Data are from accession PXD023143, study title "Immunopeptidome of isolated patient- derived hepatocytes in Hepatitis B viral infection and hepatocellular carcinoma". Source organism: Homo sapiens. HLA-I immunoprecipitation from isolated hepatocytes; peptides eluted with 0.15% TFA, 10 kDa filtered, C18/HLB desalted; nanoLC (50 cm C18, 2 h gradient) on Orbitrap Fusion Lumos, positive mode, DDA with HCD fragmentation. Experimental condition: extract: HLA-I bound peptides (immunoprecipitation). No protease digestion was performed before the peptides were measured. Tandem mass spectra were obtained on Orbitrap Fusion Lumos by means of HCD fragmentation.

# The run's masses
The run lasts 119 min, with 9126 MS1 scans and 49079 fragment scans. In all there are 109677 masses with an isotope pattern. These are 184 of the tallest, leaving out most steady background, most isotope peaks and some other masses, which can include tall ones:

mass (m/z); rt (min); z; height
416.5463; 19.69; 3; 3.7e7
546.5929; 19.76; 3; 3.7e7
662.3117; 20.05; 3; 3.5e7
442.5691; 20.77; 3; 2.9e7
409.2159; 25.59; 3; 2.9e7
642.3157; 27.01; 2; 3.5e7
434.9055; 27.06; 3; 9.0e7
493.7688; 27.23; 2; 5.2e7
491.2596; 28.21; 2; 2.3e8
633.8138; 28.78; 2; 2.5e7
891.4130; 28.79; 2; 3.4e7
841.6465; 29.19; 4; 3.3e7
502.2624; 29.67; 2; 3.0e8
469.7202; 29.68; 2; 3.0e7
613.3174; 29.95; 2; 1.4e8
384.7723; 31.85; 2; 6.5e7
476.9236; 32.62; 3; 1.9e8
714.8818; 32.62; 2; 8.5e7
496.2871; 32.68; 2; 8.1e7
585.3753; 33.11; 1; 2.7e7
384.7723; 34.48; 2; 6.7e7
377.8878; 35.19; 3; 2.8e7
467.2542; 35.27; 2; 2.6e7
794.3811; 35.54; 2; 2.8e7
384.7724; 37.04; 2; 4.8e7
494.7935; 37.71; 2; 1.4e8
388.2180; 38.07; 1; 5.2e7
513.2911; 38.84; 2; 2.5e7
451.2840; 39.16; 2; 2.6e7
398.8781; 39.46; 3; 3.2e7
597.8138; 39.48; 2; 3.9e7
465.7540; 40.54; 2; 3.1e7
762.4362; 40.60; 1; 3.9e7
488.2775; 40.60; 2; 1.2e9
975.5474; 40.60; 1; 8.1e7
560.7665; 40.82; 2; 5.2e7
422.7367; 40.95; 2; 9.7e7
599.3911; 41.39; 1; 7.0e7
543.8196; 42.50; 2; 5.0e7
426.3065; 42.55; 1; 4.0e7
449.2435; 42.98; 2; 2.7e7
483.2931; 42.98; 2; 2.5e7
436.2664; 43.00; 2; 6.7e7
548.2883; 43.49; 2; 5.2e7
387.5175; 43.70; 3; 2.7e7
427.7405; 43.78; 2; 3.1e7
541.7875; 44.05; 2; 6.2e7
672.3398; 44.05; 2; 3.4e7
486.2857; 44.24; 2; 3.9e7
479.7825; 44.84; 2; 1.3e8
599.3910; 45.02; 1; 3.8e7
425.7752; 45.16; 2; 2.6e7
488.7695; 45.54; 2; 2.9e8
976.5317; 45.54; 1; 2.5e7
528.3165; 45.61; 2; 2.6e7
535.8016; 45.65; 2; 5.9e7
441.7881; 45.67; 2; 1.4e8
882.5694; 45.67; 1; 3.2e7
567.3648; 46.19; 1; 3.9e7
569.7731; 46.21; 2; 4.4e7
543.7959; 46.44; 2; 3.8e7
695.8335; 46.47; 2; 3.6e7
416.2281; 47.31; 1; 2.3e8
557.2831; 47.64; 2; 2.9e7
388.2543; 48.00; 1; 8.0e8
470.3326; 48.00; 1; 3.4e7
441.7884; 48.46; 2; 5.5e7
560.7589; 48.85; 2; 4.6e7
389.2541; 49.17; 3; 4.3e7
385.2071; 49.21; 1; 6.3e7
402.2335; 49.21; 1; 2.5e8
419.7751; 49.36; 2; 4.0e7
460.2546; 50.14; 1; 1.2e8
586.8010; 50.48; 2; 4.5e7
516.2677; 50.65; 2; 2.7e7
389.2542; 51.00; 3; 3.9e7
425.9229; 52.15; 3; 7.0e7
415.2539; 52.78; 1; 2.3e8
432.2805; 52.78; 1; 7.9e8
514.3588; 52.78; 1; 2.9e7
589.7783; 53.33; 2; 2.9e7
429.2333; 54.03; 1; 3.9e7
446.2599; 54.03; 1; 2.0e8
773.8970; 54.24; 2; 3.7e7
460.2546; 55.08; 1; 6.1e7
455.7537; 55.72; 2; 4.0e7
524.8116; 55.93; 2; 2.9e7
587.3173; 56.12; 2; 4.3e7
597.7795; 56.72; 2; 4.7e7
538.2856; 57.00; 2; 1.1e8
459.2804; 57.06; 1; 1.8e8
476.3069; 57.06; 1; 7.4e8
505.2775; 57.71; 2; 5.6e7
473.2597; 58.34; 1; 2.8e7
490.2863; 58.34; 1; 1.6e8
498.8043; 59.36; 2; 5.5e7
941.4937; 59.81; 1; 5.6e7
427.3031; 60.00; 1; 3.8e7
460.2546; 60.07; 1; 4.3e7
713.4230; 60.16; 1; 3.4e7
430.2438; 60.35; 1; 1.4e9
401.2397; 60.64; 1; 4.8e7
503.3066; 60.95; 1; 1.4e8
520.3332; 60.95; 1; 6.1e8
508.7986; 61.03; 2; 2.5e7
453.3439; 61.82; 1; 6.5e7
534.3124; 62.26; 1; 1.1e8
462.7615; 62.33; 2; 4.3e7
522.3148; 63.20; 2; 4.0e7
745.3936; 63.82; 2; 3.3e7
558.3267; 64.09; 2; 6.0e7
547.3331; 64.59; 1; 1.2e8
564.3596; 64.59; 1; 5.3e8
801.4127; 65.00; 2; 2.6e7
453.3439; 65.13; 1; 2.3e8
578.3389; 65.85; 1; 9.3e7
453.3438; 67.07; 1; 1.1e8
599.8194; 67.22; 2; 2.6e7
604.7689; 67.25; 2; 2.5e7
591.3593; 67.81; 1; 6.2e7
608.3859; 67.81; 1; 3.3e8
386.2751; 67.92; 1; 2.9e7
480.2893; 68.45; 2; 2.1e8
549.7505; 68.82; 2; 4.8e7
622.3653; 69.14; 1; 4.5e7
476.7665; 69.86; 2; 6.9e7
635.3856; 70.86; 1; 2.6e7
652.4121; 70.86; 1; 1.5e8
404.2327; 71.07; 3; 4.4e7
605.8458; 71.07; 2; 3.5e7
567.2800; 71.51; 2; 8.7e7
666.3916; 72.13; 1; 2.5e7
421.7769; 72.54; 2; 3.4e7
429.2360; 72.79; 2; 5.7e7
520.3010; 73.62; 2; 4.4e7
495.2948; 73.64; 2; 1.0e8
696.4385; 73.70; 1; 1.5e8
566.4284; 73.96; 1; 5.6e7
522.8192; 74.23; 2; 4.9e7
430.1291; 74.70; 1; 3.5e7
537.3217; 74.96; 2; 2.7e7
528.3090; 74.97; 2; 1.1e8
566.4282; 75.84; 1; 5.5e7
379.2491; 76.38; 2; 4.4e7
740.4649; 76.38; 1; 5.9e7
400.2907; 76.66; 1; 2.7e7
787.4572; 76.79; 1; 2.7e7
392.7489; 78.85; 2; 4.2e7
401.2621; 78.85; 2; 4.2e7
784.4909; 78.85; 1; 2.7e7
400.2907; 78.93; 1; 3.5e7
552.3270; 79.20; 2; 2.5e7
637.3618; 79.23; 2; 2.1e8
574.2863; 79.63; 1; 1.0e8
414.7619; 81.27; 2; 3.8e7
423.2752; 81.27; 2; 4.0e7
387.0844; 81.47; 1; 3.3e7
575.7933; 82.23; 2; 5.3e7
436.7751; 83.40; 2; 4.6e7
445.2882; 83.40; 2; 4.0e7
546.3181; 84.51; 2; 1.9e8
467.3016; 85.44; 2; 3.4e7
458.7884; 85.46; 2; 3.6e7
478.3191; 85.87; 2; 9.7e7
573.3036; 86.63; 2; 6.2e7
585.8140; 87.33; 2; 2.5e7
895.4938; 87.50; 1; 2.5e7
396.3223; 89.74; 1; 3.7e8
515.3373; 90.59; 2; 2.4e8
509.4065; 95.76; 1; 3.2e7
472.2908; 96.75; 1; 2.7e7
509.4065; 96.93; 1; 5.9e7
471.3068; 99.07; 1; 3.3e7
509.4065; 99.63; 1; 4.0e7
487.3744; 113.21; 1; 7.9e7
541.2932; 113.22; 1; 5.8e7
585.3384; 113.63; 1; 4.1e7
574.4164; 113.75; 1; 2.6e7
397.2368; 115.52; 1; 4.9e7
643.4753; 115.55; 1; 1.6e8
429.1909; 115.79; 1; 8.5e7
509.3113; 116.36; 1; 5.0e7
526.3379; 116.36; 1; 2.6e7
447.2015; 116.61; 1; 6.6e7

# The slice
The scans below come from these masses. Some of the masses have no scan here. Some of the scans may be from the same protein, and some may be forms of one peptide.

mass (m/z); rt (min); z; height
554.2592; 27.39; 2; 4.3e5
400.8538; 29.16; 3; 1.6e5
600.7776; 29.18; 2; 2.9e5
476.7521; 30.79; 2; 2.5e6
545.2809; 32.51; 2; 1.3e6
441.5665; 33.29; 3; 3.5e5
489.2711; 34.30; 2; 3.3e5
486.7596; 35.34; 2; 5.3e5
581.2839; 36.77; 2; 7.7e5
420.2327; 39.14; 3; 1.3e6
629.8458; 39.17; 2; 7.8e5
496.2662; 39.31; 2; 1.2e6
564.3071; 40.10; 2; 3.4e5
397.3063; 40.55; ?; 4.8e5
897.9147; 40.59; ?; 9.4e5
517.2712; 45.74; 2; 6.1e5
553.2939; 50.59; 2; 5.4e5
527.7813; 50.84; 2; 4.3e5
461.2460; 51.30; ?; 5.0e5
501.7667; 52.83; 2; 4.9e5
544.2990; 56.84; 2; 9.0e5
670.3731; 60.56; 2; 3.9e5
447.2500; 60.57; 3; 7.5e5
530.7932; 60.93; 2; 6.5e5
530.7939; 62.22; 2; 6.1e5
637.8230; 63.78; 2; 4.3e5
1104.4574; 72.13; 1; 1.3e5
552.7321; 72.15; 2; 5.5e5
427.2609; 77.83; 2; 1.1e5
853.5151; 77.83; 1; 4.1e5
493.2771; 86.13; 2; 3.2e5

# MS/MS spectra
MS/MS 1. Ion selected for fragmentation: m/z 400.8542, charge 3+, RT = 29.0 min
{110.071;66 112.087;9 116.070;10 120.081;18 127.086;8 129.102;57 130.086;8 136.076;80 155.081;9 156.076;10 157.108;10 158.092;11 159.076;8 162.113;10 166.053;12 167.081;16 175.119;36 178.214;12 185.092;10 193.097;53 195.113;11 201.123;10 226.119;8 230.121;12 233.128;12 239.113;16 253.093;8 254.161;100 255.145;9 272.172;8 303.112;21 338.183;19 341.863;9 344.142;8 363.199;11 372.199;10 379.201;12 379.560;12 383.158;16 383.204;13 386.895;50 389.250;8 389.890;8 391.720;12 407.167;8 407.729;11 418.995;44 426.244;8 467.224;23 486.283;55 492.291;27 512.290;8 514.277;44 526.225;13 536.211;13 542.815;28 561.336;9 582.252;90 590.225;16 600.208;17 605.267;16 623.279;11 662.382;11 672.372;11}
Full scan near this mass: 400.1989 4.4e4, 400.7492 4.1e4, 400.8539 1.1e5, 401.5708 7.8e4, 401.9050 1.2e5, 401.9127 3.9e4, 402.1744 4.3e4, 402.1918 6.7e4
Sequence: RPPYPTADHM[Oxidation]
Certainty: near certain
Explained peaks: y1 (166.053), y2 (303.112), y5 (590.225), y6(2+) (344.142), b2 (254.161), b4 (514.277), y2-64 (239.113), y5-64 (526.225), y6-64 (623.279), b7-18(2+) (383.204), a4 (486.283), imm(H) (110.071), imm(R-17) (112.087), imm(Y) (136.076)

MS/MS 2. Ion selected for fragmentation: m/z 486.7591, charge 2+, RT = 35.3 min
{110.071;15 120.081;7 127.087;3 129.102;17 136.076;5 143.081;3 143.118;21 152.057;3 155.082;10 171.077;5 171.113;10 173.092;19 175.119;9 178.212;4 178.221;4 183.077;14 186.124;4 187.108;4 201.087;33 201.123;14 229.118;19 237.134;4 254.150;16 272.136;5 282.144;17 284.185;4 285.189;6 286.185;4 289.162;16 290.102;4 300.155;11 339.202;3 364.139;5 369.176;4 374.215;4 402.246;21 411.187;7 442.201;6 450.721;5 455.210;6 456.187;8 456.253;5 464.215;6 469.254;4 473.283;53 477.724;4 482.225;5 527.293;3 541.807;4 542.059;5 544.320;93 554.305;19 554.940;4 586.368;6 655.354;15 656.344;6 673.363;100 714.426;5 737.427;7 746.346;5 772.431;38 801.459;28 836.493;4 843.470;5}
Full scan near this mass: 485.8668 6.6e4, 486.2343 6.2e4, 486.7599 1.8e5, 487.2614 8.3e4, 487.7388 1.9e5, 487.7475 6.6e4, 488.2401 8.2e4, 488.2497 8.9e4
Sequence: EAVEAAINR
Certainty: near certain
Explained peaks: y1 (175.119), y2 (289.162), y3 (402.246), y4 (473.283), y5 (544.320), y6 (673.363), y7 (772.431), y8 (843.470), b2 (201.087), b3 (300.155), y2-17 (272.136), y4-17 (456.253), y5-17 (527.293), y6-18 (655.354), b2-18 (183.077), b3-18 (282.144), b4-18 (411.187), b5-18 (482.225), a2 (173.092), int(AA) (143.081), int(AV-28) (143.118), int(AV) (171.113), int(VE-28) (201.123), int(VE) (229.118)

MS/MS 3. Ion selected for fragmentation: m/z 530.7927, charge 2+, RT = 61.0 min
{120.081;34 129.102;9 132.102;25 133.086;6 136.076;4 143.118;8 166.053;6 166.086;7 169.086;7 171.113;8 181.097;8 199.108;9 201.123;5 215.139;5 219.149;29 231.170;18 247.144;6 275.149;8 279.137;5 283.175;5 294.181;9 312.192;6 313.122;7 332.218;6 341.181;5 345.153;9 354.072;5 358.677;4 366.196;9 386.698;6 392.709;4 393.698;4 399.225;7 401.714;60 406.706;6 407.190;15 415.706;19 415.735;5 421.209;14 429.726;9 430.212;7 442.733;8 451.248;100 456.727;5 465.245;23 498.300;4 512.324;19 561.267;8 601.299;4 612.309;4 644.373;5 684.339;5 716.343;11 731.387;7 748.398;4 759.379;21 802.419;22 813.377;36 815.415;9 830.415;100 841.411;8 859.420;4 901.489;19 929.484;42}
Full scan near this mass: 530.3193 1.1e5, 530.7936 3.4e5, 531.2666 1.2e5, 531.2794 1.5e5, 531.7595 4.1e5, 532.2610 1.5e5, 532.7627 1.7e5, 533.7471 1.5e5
Sequence: [Gln->pyro-Glu]-QKDRTFAVL
Certainty: very likely
Explained peaks: y1 (132.102), y2 (231.170), b5 (612.309), b6 (759.379), b7 (830.415), b8 (929.484), b8(2+) (465.245), b7-18(2+) (406.706), b8-17(2+) (456.727), a6 (731.387), a7 (802.419), a8 (901.489), imm(F) (120.081)

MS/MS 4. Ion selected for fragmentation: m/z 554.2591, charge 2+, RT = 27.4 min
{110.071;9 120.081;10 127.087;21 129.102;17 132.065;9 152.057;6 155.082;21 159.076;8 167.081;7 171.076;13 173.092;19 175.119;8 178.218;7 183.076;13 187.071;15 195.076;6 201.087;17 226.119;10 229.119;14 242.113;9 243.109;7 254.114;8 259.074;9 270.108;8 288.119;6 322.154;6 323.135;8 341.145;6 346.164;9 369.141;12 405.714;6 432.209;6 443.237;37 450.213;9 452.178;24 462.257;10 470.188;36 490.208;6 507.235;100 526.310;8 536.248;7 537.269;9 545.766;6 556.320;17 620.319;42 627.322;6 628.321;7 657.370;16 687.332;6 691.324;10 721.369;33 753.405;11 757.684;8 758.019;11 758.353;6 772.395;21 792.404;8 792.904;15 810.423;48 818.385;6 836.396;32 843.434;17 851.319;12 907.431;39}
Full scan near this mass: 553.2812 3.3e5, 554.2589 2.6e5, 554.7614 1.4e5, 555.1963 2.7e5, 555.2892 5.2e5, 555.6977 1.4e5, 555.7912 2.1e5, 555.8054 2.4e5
Sequence: EAADTIGQM[Oxidation]R
Certainty: near certain
Explained peaks: y1 (175.119), y2 (322.154), y3 (450.213), y4 (507.235), y5 (620.319), y6 (721.369), y7 (836.396), y8 (907.431), b2 (201.087), y4-64 (443.237), y4-17 (490.208), y5-64 (556.320), y6-64 (657.370), y7-64 (772.395), y7-18 (818.385), y8-64 (843.434), b2-18 (183.076), b3-18 (254.114), b4-18 (369.141), b5-18 (470.188), a2 (173.092), int(AD-28) (159.076), int(AD) (187.071), int(ADT-18) (270.108), int(ADT) (288.119)

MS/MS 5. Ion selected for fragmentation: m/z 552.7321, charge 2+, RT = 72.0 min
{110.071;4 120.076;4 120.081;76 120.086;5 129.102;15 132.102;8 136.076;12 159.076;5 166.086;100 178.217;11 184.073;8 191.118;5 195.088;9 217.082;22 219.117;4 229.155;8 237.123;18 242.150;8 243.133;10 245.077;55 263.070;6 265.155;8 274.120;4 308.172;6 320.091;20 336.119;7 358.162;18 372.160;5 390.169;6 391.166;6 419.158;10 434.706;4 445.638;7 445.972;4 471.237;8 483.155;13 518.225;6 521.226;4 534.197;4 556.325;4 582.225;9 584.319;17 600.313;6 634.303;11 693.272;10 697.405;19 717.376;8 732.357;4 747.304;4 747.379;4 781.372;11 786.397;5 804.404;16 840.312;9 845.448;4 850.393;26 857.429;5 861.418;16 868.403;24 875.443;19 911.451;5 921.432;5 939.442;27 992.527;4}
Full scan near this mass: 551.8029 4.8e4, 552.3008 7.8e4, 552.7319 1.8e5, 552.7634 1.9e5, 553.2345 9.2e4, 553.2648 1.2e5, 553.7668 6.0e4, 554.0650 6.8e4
Sequence: DEIYGDM[Oxidation]VF
Certainty: near certain
Explained peaks: y1 (166.086), y2 (265.155), y6 (747.304), b2 (245.077), b3 (358.162), b4 (521.226), b6 (693.272), b7 (840.312), a2 (217.082), int(GDM[Oxidation]) (320.091), int(YGD) (336.119), int(GDM[Oxidation]V) (419.158), int(YGDM[Oxidation]) (483.155), imm(F) (120.081), imm(Y) (136.076)
Probable co-eluting peptide: KPM[Oxidation]GFGFSAF [z=2] - y2 (237.123), b6 (634.303), b7 (781.372), b8 (868.403), b9 (939.442)

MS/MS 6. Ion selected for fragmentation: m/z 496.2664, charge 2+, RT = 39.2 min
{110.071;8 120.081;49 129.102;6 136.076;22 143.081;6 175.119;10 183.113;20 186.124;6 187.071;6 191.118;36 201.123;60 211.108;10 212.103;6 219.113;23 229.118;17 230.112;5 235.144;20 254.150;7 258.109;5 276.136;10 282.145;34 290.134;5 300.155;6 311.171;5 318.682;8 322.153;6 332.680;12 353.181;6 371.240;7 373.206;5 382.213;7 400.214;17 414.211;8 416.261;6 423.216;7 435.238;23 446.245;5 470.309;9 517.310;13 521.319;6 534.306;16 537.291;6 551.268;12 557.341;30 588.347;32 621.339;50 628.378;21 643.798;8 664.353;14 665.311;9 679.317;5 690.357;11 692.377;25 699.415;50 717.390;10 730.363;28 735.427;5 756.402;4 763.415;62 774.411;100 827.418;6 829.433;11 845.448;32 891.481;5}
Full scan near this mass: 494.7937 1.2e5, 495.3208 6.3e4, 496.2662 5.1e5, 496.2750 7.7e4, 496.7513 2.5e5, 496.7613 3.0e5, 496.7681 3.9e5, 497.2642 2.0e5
Sequence: EVAASVIM[Oxidation]R
Certainty: near certain
Explained peaks: y1 (175.119), y2 (322.153), y3 (435.238), y4 (534.306), y5 (621.339), y5(2+) (311.171), y6 (692.377), y7 (763.415), y7(2+) (382.213), b2 (229.118), b3 (300.155), y3-64 (371.240), y4-64 (470.309), y5-64 (557.341), y6-64 (628.378), y7-64 (699.415), y7-18(2+) (373.206), y8-17 (845.448), b2-18 (211.108), b3-18 (282.145), b4-18 (353.181), a2 (201.123), int(AAS-18) (212.103), int(AAS) (230.112)

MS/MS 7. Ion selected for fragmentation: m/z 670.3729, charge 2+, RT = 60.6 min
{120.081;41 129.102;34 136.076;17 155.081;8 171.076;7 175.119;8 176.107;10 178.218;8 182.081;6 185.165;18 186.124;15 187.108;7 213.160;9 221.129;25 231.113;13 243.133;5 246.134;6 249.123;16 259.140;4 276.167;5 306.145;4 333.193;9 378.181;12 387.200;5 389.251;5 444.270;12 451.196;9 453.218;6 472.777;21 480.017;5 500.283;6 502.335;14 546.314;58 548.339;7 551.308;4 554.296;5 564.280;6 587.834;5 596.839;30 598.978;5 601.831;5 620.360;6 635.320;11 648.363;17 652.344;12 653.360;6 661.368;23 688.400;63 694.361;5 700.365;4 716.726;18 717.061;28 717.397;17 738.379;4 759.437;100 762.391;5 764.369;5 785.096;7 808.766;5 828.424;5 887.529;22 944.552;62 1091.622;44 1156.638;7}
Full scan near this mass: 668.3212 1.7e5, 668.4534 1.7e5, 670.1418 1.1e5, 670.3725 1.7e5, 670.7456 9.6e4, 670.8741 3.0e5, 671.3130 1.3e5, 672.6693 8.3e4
Sequence: FTFGKAGEILTR
Certainty: near certain
Explained peaks: y1 (175.119), y2 (276.167), y3 (389.251), y4 (502.335), y6 (688.400), y7 (759.437), y8 (887.529), y8(2+) (444.270), y9 (944.552), y9(2+) (472.777), y10 (1091.622), y10(2+) (546.314), y11(2+) (596.839), b2 (249.123), b4 (453.218), b6 (652.344), y2-17 (259.140), y11-18(2+) (587.834), b2-18 (231.113), b3-18 (378.181), b5-17 (564.280), b6-17 (635.320), a2 (221.129), p-18(2+) (661.368), int(GK) (186.124), int(EI) (243.133), int(TFG) (306.145), int(FGK) (333.193), imm(F) (120.081)

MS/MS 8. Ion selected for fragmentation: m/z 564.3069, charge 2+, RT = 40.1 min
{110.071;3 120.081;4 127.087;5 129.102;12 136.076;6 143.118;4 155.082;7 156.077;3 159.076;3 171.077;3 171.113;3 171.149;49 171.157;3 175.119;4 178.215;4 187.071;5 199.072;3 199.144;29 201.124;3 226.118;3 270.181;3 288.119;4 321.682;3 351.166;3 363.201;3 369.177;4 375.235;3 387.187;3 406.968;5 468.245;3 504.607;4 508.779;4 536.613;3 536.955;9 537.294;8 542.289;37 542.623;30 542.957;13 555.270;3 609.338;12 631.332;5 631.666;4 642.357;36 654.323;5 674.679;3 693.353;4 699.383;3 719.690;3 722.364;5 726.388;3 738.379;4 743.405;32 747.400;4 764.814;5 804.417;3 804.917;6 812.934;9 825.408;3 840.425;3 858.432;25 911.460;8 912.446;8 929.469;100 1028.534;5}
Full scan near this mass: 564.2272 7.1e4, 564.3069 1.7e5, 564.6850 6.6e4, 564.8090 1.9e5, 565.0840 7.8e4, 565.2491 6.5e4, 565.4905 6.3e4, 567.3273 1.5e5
Sequence: VVADTPELQR
Certainty: near certain
Explained peaks: y1 (175.119), y5 (642.357), y5(2+) (321.682), y6 (743.405), y7 (858.432), y8 (929.469), y9 (1028.534), b2 (199.144), b3 (270.181), y6-18(2+) (363.201), y7-18 (840.425), y8-18 (911.460), y8-17 (912.446), b5-18 (468.245), a2 (171.149), int(VA-28) (143.118), int(AD-28) (159.076), int(VA) (171.113), int(AD) (187.071), int(ADT) (288.119), int(VADT) (387.187)

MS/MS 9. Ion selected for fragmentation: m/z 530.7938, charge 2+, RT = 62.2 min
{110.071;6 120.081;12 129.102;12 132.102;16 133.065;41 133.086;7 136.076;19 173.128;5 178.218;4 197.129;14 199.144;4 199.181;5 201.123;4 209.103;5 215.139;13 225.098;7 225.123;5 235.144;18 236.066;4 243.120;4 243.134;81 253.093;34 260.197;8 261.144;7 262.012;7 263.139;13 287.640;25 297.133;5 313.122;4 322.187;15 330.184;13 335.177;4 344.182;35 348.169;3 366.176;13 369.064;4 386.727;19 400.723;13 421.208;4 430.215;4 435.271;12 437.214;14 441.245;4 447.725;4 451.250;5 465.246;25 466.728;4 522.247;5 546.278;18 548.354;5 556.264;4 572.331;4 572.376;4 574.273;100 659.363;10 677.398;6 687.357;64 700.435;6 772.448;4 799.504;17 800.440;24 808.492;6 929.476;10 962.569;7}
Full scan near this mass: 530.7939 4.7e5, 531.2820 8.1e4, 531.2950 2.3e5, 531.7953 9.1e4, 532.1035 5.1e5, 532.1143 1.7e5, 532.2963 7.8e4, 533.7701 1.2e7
Sequence: DHIAHIIEL
Certainty: near certain
Explained peaks: y1 (132.102), y2 (261.144), y7 (808.492), b2 (253.093), b3 (366.176), b4 (437.214), b5 (574.273), b5(2+) (287.640), b6 (687.357), b6(2+) (344.182), b7 (800.440), b7(2+) (400.723), b8 (929.476), b8(2+) (465.246), y2-18 (243.134), y6-18 (677.398), b3-18 (348.169), b5-18 (556.264), b6-18(2+) (335.177), a2 (225.098), a5 (546.278), a6 (659.363), a7 (772.448), int(AH) (209.103), int(HIA) (322.187), int(IAHI) (435.271), imm(H) (110.071)
Probable co-eluting peptide: VYVQNVVKL [z=2] - y2 (260.197), b2 (263.139), y5 (572.376), y6 (700.435), y7 (799.504), y8 (962.569)

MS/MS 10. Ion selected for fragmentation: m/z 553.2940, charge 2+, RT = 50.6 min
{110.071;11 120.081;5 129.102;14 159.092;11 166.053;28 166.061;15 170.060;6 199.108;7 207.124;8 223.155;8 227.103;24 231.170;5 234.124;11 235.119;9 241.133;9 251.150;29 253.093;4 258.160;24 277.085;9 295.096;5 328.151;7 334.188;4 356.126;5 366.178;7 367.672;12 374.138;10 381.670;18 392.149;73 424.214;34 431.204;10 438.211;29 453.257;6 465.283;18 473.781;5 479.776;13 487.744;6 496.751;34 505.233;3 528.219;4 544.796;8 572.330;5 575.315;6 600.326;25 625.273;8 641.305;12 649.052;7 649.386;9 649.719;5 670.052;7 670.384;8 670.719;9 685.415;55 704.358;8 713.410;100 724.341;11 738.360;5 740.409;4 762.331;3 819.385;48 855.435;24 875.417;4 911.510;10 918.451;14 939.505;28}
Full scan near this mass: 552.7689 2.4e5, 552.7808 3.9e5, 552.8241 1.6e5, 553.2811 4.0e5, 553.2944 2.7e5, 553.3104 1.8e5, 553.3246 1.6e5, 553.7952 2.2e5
Sequence: IHDFQPHVI
Certainty: near certain
Explained peaks: y2 (231.170), y4 (465.283), y6 (740.409), y7 (855.435), y8(2+) (496.751), b2 (251.150), b3 (366.178), b5 (641.305), b6 (738.360), b7 (875.417), b7(2+) (438.211), b8(2+) (487.744), a2 (223.155), int(PHV) (334.188), int(HDFQ) (528.219), imm(H) (110.071), imm(F) (120.081)

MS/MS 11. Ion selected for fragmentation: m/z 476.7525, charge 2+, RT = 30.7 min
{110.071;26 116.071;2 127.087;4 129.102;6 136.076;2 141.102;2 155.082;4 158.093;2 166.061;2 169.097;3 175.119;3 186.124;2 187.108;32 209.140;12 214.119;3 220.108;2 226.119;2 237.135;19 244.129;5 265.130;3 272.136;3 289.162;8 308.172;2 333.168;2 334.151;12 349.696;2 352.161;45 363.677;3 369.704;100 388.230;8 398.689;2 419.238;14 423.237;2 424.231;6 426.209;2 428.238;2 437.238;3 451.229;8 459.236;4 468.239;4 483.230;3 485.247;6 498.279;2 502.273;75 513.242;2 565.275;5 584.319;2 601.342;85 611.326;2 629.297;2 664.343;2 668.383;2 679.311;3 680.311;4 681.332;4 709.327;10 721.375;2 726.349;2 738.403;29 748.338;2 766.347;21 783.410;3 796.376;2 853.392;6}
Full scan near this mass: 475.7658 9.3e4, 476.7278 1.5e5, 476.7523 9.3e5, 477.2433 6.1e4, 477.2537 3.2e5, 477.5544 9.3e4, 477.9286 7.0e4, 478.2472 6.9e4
Sequence: DVHVNVGGR
Certainty: near certain
Explained peaks: y1 (175.119), y3 (289.162), y4 (388.230), y5 (502.273), y6 (601.342), y7 (738.403), y7(2+) (369.704), y8(2+) (419.238), b3 (352.161), b4 (451.229), b4(2+) (226.119), b5 (565.275), b6 (664.343), y1-17 (158.093), y3-17 (272.136), y5-17 (485.247), y6-17 (584.319), b3-18 (334.151), a2 (187.108), a4 (423.237), p-17(2+) (468.239), int(VN-28) (186.124), int(VH-28) (209.140), int(VN) (214.119), int(VH) (237.135), imm(H) (110.071)

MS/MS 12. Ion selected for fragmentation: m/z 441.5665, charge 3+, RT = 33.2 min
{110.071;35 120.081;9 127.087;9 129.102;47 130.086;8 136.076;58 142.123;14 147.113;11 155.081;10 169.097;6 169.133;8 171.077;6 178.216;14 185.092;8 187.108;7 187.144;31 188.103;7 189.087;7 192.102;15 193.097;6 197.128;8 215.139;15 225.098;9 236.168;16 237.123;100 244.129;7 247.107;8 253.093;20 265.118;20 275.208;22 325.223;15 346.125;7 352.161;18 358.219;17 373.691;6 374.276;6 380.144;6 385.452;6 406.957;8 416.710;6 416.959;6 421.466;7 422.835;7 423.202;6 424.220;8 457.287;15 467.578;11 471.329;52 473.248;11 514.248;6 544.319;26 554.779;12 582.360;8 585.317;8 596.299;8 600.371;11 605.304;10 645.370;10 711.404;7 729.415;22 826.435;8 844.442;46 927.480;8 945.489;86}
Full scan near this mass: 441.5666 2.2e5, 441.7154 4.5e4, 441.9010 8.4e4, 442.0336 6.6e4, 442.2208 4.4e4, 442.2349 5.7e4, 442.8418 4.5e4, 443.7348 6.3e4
Sequence: ITYTDEEPVKK
Certainty: near certain
Explained peaks: y1 (147.113), y2 (275.208), y3 (374.276), y4 (471.329), y4(2+) (236.168), y5 (600.371), y6 (729.415), y7 (844.442), y8 (945.489), y8(2+) (473.248), y9(2+) (554.779), y10(2+) (605.304), b2 (215.139), y1-18 (129.102), y1-17 (130.086), y5-18 (582.360), y6-18 (711.404), y7-18 (826.435), y8-18 (927.480), y10-18(2+) (596.299), b2-18 (197.128), a2 (187.144), int(TY-28) (237.123), int(TY-18) (247.107), int(TY) (265.118), int(PVK) (325.223), int(TDE) (346.125), int(YTD) (380.144), imm(Y) (136.076)

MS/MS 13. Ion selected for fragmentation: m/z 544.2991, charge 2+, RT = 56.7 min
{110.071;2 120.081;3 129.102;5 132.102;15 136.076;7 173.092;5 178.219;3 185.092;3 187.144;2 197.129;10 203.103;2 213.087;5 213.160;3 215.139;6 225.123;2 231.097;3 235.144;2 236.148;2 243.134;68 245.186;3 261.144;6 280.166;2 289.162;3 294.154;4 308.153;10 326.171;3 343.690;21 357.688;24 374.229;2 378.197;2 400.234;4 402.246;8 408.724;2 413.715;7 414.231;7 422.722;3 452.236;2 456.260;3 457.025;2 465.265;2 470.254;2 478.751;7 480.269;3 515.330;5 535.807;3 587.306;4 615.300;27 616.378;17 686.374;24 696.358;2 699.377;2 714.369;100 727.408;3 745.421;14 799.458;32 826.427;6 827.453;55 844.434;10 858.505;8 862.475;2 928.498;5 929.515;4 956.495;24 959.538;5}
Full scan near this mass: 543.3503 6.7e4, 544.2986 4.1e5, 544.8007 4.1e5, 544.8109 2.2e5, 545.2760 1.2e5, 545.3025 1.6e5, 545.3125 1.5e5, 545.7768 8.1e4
Sequence: RHTGYVIEL
Certainty: near certain
Explained peaks: y1 (132.102), y2 (261.144), y3 (374.229), b4 (452.236), b5 (615.300), b5(2+) (308.153), b6 (714.369), b6(2+) (357.688), b7 (827.453), b7(2+) (414.231), b8 (956.495), b8(2+) (478.751), y2-18 (243.134), b6-18 (696.358), a5 (587.306), a6 (686.374), a7 (799.458), a8 (928.498), int(VI) (213.160), imm(H) (110.071), imm(Y) (136.076)

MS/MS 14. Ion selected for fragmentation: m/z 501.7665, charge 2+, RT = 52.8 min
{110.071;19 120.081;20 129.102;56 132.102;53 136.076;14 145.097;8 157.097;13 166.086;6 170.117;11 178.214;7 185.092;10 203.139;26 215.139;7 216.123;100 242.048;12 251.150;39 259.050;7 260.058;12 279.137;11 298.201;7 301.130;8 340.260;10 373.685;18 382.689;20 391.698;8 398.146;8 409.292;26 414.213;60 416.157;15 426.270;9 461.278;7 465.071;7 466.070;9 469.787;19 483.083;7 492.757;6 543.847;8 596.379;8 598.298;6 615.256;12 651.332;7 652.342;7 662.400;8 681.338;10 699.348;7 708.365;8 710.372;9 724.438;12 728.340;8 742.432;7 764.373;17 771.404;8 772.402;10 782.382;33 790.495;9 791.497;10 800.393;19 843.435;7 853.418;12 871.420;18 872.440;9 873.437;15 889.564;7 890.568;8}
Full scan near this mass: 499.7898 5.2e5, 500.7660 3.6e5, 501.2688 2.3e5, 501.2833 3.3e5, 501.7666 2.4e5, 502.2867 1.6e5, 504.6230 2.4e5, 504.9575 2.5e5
Sequence: LHYPSTTAL
Certainty: near certain
Explained peaks: y1 (132.102), y2 (203.139), b2 (251.150), b3 (414.213), b5 (598.298), b6 (699.348), b7 (800.393), b6-18 (681.338), b7-18 (782.382), b7-18(2+) (391.698), b8-18 (853.418), a7 (772.402), p-18(2+) (492.757), imm(H) (110.071), imm(Y) (136.076)

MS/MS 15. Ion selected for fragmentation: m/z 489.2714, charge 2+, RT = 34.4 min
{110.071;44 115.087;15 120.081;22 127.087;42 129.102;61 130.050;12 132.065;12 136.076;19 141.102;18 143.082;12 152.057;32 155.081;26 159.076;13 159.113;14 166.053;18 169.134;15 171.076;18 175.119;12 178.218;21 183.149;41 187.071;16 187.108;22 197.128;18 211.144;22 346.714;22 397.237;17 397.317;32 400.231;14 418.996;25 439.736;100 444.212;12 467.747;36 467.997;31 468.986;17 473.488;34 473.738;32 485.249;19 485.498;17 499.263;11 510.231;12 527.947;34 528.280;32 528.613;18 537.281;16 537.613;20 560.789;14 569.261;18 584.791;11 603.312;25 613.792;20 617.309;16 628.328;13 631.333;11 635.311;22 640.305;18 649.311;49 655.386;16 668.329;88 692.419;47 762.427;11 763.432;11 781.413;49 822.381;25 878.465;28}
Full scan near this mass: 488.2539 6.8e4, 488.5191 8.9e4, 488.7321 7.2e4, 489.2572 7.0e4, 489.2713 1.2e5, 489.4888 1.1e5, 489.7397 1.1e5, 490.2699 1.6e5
Sequence: VPIVKTSSM[Oxidation]
Certainty: very likely
Explained peaks: y1 (166.053), y5 (569.261), y6 (668.329), y7 (781.413), y8 (878.465), y8(2+) (439.736), b2 (197.128), a2 (169.134)

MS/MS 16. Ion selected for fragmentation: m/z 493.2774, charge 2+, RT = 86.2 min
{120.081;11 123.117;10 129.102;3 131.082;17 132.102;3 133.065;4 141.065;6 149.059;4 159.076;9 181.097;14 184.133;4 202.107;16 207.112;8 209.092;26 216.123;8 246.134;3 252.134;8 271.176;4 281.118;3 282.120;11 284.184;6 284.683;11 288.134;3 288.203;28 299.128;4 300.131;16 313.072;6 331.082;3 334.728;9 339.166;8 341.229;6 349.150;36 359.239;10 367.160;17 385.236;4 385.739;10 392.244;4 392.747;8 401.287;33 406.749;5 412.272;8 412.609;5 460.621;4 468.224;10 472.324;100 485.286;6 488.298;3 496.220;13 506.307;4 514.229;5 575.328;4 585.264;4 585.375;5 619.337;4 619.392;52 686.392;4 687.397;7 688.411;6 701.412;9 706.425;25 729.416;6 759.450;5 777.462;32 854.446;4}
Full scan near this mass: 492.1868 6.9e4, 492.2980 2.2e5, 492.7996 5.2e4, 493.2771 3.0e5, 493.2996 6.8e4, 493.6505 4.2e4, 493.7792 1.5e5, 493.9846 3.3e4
Sequence: [Gln->pyro-Glu]-QPASFAIRL
Certainty: near certain
Explained peaks: y1 (132.102), y2 (288.203), y3 (401.287), y4 (472.324), y5 (619.392), y6 (706.425), y7 (777.462), b2 (209.092), b4 (367.160), b5 (514.229), b6 (585.264), b8 (854.446), y2-17 (271.176), y6-18 (688.411), y7-18 (759.450), b4-18 (349.150), b5-18 (496.220), a2 (181.097), a3 (252.134), a4 (339.166), int(AS-28) (131.082), int(AS-18) (141.065), int(AS) (159.076), int(AIR) (341.229), int(FAIR) (488.298), imm(F) (120.081)

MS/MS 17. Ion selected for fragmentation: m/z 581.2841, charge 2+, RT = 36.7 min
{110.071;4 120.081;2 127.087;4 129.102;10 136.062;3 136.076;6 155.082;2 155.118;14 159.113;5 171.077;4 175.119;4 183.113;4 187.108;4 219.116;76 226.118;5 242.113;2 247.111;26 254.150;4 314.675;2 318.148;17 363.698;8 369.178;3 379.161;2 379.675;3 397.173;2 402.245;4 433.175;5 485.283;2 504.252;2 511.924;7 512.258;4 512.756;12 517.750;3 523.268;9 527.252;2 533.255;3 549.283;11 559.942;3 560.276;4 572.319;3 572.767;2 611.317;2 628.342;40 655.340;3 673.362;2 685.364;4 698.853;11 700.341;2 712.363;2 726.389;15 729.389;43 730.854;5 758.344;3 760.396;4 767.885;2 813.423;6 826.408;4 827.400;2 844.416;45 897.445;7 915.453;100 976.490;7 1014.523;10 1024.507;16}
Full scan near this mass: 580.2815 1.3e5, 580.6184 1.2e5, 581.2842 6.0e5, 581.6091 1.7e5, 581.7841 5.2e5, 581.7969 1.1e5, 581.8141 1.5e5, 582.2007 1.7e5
Sequence: M[Oxidation]VADTPENLR
Certainty: near certain
Explained peaks: y1 (175.119), y3 (402.245), y5 (628.342), y5(2+) (314.675), y6 (729.389), y7 (844.416), y8 (915.453), y9 (1014.523), b2 (247.111), b3 (318.148), b4 (433.175), y5-17 (611.317), y6-17 (712.363), y7-18 (826.408), y8-18 (897.445), b2-64 (183.113), b3-64 (254.150), b4-64 (369.178), a2 (219.116), p-64(2+) (549.283), p-17(2+) (572.767)

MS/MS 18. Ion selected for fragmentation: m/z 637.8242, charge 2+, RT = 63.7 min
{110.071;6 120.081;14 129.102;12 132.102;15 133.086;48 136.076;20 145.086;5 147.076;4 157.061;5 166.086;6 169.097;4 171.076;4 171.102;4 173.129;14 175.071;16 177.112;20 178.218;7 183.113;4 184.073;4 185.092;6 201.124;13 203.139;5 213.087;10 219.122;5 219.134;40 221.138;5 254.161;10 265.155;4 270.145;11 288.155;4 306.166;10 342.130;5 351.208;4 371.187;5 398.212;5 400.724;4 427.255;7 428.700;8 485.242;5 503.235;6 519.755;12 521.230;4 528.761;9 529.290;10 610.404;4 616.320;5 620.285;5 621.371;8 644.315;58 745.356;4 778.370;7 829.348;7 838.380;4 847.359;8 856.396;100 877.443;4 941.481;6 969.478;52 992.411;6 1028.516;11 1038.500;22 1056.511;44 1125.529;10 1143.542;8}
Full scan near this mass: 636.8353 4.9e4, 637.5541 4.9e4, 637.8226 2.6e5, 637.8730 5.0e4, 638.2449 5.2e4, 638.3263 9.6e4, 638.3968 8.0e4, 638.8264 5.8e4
Sequence: RPFQDPDLSSL
Certainty: near certain
Explained peaks: y1 (132.102), y2 (219.134), y3 (306.166), b2 (254.161), b4 (529.290), b5 (644.315), b6(2+) (371.187), b7 (856.396), b7(2+) (428.700), b8 (969.478), b8(2+) (485.242), b9 (1056.511), b9(2+) (528.761), b10 (1143.542), y2-18 (201.124), y3-18 (288.155), b7-18 (838.380), b9-18 (1038.500), b9-18(2+) (519.755), b10-18 (1125.529), a5 (616.320), a8 (941.481), a9 (1028.516), int(SS-28) (147.076), int(SS-18) (157.061), int(SS) (175.071), int(DP-28) (185.092), int(DP) (213.087), imm(F) (120.081)

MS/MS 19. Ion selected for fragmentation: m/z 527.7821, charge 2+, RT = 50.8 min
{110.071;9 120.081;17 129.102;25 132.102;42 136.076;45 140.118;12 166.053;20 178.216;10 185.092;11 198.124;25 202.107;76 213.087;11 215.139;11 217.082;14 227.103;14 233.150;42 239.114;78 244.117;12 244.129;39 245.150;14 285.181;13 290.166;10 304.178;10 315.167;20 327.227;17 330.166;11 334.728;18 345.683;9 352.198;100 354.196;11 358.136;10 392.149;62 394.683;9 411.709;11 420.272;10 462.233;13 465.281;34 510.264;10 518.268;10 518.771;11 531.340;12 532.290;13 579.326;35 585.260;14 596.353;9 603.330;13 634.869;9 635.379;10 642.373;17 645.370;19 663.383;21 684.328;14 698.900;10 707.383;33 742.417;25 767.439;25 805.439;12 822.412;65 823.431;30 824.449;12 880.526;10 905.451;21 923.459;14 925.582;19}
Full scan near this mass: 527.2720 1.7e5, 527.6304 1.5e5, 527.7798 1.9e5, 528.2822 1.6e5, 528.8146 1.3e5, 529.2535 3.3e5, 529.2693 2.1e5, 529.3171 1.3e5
Sequence: THLLNQDTL
Certainty: near certain
Explained peaks: y1 (132.102), y2 (233.150), b2 (239.114), b3 (352.198), b4 (465.281), b5 (579.326), b5(2+) (290.166), b6 (707.383), b6(2+) (354.196), b7 (822.412), b7(2+) (411.709), b8 (923.459), b8(2+) (462.233), y2-18 (215.139), y3-18 (330.166), b6-17(2+) (345.683), b8-18 (905.451), p-18(2+) (518.771), int(DT) (217.082), int(NQD) (358.136), imm(H) (110.071)

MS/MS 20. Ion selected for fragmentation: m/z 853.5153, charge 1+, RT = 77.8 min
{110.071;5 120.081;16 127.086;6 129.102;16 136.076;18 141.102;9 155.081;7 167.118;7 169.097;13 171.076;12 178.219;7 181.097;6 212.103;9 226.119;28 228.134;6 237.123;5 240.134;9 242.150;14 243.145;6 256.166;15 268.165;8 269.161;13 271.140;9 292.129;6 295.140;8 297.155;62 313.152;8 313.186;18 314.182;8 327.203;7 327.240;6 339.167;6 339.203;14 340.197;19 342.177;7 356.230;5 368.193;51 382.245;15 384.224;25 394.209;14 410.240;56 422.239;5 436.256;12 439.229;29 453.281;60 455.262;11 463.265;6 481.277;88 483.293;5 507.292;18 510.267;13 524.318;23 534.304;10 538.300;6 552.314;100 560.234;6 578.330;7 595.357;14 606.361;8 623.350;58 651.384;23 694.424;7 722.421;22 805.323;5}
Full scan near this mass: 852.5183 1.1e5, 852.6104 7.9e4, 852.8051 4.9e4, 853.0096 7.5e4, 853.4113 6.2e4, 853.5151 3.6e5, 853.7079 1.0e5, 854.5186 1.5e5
Sequence: APAGALAAVL
Certainty: near certain
Explained peaks: b2 (169.097), b3 (240.134), b4 (297.155), b5 (368.193), b6 (481.277), b7 (552.314), b8 (623.350), b9 (722.421), b6-18 (463.265), b7-18 (534.304), a2 (141.102), a4 (269.161), a5 (340.197), a6 (453.281), a7 (524.318), a8 (595.357), a9 (694.424), int(PAG) (226.119), int(GAL) (242.150), int(ALA) (256.166), int(AGAL) (313.186), int(ALAA) (327.203), int(PAGAL) (410.240)

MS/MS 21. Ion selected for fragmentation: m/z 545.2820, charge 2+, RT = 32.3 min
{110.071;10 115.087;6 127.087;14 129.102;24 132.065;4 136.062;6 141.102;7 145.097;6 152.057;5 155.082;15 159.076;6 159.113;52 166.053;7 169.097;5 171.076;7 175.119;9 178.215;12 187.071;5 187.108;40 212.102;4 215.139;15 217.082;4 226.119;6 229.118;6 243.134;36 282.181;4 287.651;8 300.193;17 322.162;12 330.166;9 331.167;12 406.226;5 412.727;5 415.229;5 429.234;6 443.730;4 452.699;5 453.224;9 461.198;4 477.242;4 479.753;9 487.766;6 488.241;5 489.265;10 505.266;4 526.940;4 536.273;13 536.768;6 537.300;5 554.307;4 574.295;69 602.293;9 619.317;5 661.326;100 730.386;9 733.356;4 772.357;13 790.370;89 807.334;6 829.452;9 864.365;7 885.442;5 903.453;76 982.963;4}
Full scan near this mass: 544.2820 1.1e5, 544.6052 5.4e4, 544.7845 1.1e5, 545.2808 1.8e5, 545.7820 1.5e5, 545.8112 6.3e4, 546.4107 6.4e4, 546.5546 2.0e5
Sequence: SVIESPSTNR
Certainty: very likely
Explained peaks: y1 (175.119), y4 (477.242), y5 (574.295), y5(2+) (287.651), y6 (661.326), y6(2+) (331.167), y7 (790.370), y8 (903.453), b2 (187.108), b3 (300.193), b4 (429.234), y6-18(2+) (322.162), y7-18 (772.357), y8-18 (885.442), b2-18 (169.097), b3-18 (282.181), a2 (159.113), p-18(2+) (536.273), p-17(2+) (536.768), int(IE-28) (215.139), int(ES) (217.082), int(IE) (243.134), int(IES) (330.166)

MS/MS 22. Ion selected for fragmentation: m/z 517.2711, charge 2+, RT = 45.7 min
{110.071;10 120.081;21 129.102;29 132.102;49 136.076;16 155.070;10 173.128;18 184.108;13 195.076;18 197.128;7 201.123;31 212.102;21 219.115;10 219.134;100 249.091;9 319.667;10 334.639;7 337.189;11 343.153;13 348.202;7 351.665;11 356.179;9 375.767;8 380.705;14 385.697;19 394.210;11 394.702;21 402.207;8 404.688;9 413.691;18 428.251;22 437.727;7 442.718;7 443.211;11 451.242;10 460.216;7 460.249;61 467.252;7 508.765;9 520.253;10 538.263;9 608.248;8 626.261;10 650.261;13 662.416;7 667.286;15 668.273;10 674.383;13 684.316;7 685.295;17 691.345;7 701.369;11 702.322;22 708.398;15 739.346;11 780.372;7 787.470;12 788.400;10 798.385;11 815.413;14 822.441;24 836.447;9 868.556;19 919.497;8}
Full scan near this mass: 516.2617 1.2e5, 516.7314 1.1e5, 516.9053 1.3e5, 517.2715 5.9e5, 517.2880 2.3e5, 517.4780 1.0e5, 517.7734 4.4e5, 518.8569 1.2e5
Sequence: NPNKTM[Oxidation]ISL
Certainty: near certain
Explained peaks: y1 (132.102), y2 (219.134), y6 (708.398), y7 (822.441), y8 (919.497), y8(2+) (460.249), b2 (212.102), b6 (702.322), b6(2+) (351.665), b7 (815.413), y2-18 (201.123), y8-64(2+) (428.251), y8-18(2+) (451.242), b2-17 (195.076), b5-17 (538.263), b6-18 (684.316), b6-17 (685.295), b6-17(2+) (343.153), b7-17 (798.385), b8-18(2+) (442.718), b8-17(2+) (443.211), a2 (184.108), p-17(2+) (508.765), int(TM[Oxidation]) (249.091), int(PNKTM[Oxidation]I) (701.369)

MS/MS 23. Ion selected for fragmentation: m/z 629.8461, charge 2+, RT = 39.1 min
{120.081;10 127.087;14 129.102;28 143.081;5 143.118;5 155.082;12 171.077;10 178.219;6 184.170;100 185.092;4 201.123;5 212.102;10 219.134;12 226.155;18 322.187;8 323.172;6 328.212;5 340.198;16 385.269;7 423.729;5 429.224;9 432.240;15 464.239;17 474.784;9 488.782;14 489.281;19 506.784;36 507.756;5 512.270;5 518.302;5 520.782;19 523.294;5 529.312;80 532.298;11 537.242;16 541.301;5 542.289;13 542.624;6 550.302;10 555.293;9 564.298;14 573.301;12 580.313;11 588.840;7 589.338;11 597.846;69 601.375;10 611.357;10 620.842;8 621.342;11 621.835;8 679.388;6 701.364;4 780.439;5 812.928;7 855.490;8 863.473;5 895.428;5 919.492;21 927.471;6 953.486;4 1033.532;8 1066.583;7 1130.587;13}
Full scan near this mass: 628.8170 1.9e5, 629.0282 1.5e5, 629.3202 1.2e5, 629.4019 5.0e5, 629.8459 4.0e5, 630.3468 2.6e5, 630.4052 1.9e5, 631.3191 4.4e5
Against scan 22, this peptide measures about 225.15 Da heavier. Shared peaks include scan 22's y2 and y8. Moved by the same mass, divided by the ion's charge: that scan's b6 to 927.471 (b8 here), b6(2+) to 464.239 (b8(2+) here).
Sequence: KPNPNKTM[Oxidation]ISL
Certainty: near certain
Explained peaks: y2 (219.134), y8 (919.492), y9 (1033.532), y10 (1130.587), b2 (226.155), b3 (340.198), b6 (679.388), b7 (780.439), b8 (927.471), b8(2+) (464.239), b9(2+) (520.782), b10(2+) (564.298), y2-18 (201.123), y8-64 (855.490), y10-64 (1066.583), b3-18 (322.187), b3-17 (323.172), b8-64 (863.473), b9-17(2+) (512.270), b10-18(2+) (555.293), p-64(2+) (597.846), p-18(2+) (620.842), int(PNKTM[Oxidation]I) (701.364), p-18(2+) iso1 (621.342)

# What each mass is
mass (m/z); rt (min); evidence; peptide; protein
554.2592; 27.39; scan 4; EAADTIGQM[Oxidation]R; COG1
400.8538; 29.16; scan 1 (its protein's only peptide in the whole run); RPPYPTADHM[Oxidation]; JUP (rests on one peptide)
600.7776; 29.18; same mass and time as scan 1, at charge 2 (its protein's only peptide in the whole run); RPPYPTADHM[Oxidation]; JUP (rests on one peptide)
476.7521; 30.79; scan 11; DVHVNVGGR; TAT
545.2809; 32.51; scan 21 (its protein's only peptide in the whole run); SVIESPSTNR; NRIP1 (rests on one peptide)
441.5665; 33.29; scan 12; ITYTDEEPVKK; HNRNPDL
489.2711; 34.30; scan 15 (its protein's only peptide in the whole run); VPIVKTSSM[Oxidation]; CEP170 (or a close relative) (rests on one peptide)
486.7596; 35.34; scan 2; EAVEAAINR; QARS1
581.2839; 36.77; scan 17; M[Oxidation]VADTPENLR; LASP1
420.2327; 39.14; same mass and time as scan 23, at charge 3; KPNPNKTM[Oxidation]ISL; TAT
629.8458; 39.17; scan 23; KPNPNKTM[Oxidation]ISL; TAT
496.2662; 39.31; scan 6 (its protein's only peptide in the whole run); EVAASVIM[Oxidation]R; BTN3A2 (rests on one peptide)
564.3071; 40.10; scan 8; VVADTPELQR; LASP1
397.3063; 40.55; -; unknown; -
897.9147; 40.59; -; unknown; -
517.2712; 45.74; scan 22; NPNKTM[Oxidation]ISL; TAT
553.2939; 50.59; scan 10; IHDFQPHVI; MAT2B
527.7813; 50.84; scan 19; THLLNQDTL; KLHL7
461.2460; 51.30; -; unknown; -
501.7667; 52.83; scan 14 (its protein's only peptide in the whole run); LHYPSTTAL; NEDD9 (rests on one peptide)
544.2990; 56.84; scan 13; RHTGYVIEL; QARS1
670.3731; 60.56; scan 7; FTFGKAGEILTR; ABCB4
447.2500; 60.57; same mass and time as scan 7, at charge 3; FTFGKAGEILTR; ABCB4
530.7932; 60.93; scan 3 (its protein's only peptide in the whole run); [Gln->pyro-Glu]-QKDRTFAVL; CRBN (rests on one peptide)
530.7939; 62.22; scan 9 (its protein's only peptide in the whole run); DHIAHIIEL; SRPK2 (rests on one peptide)
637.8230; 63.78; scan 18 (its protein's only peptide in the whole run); RPFQDPDLSSL; ZGPAT (rests on one peptide)
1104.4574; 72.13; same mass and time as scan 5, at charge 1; DEIYGDM[Oxidation]VF; TAT
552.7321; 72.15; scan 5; DEIYGDM[Oxidation]VF; TAT
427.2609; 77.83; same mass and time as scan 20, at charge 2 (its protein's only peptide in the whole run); APAGALAAVL; DHPS (rests on one peptide)
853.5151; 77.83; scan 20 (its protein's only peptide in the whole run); APAGALAAVL; DHPS (rests on one peptide)
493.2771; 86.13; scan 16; [Gln->pyro-Glu]-QPASFAIRL; FLNB

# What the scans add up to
- Scans 2 and 13: 2 peptides of Glutamine--tRNA ligase (QARS1, P47897). These scans cover residues 124-132 and 639-647 of its 775 residues.
- Scans 5, 11, 22 and 23: 4 peptides of Tyrosine aminotransferase (TAT, P17735). These scans cover residues 19-27, 66-76 and 247-255 of its 454 residues.
- Scans 8 and 17: 2 peptides of LIM and SH3 domain protein 1 (LASP1, Q14847). These scans cover residues 64-73 and 100-109 of its 261 residues.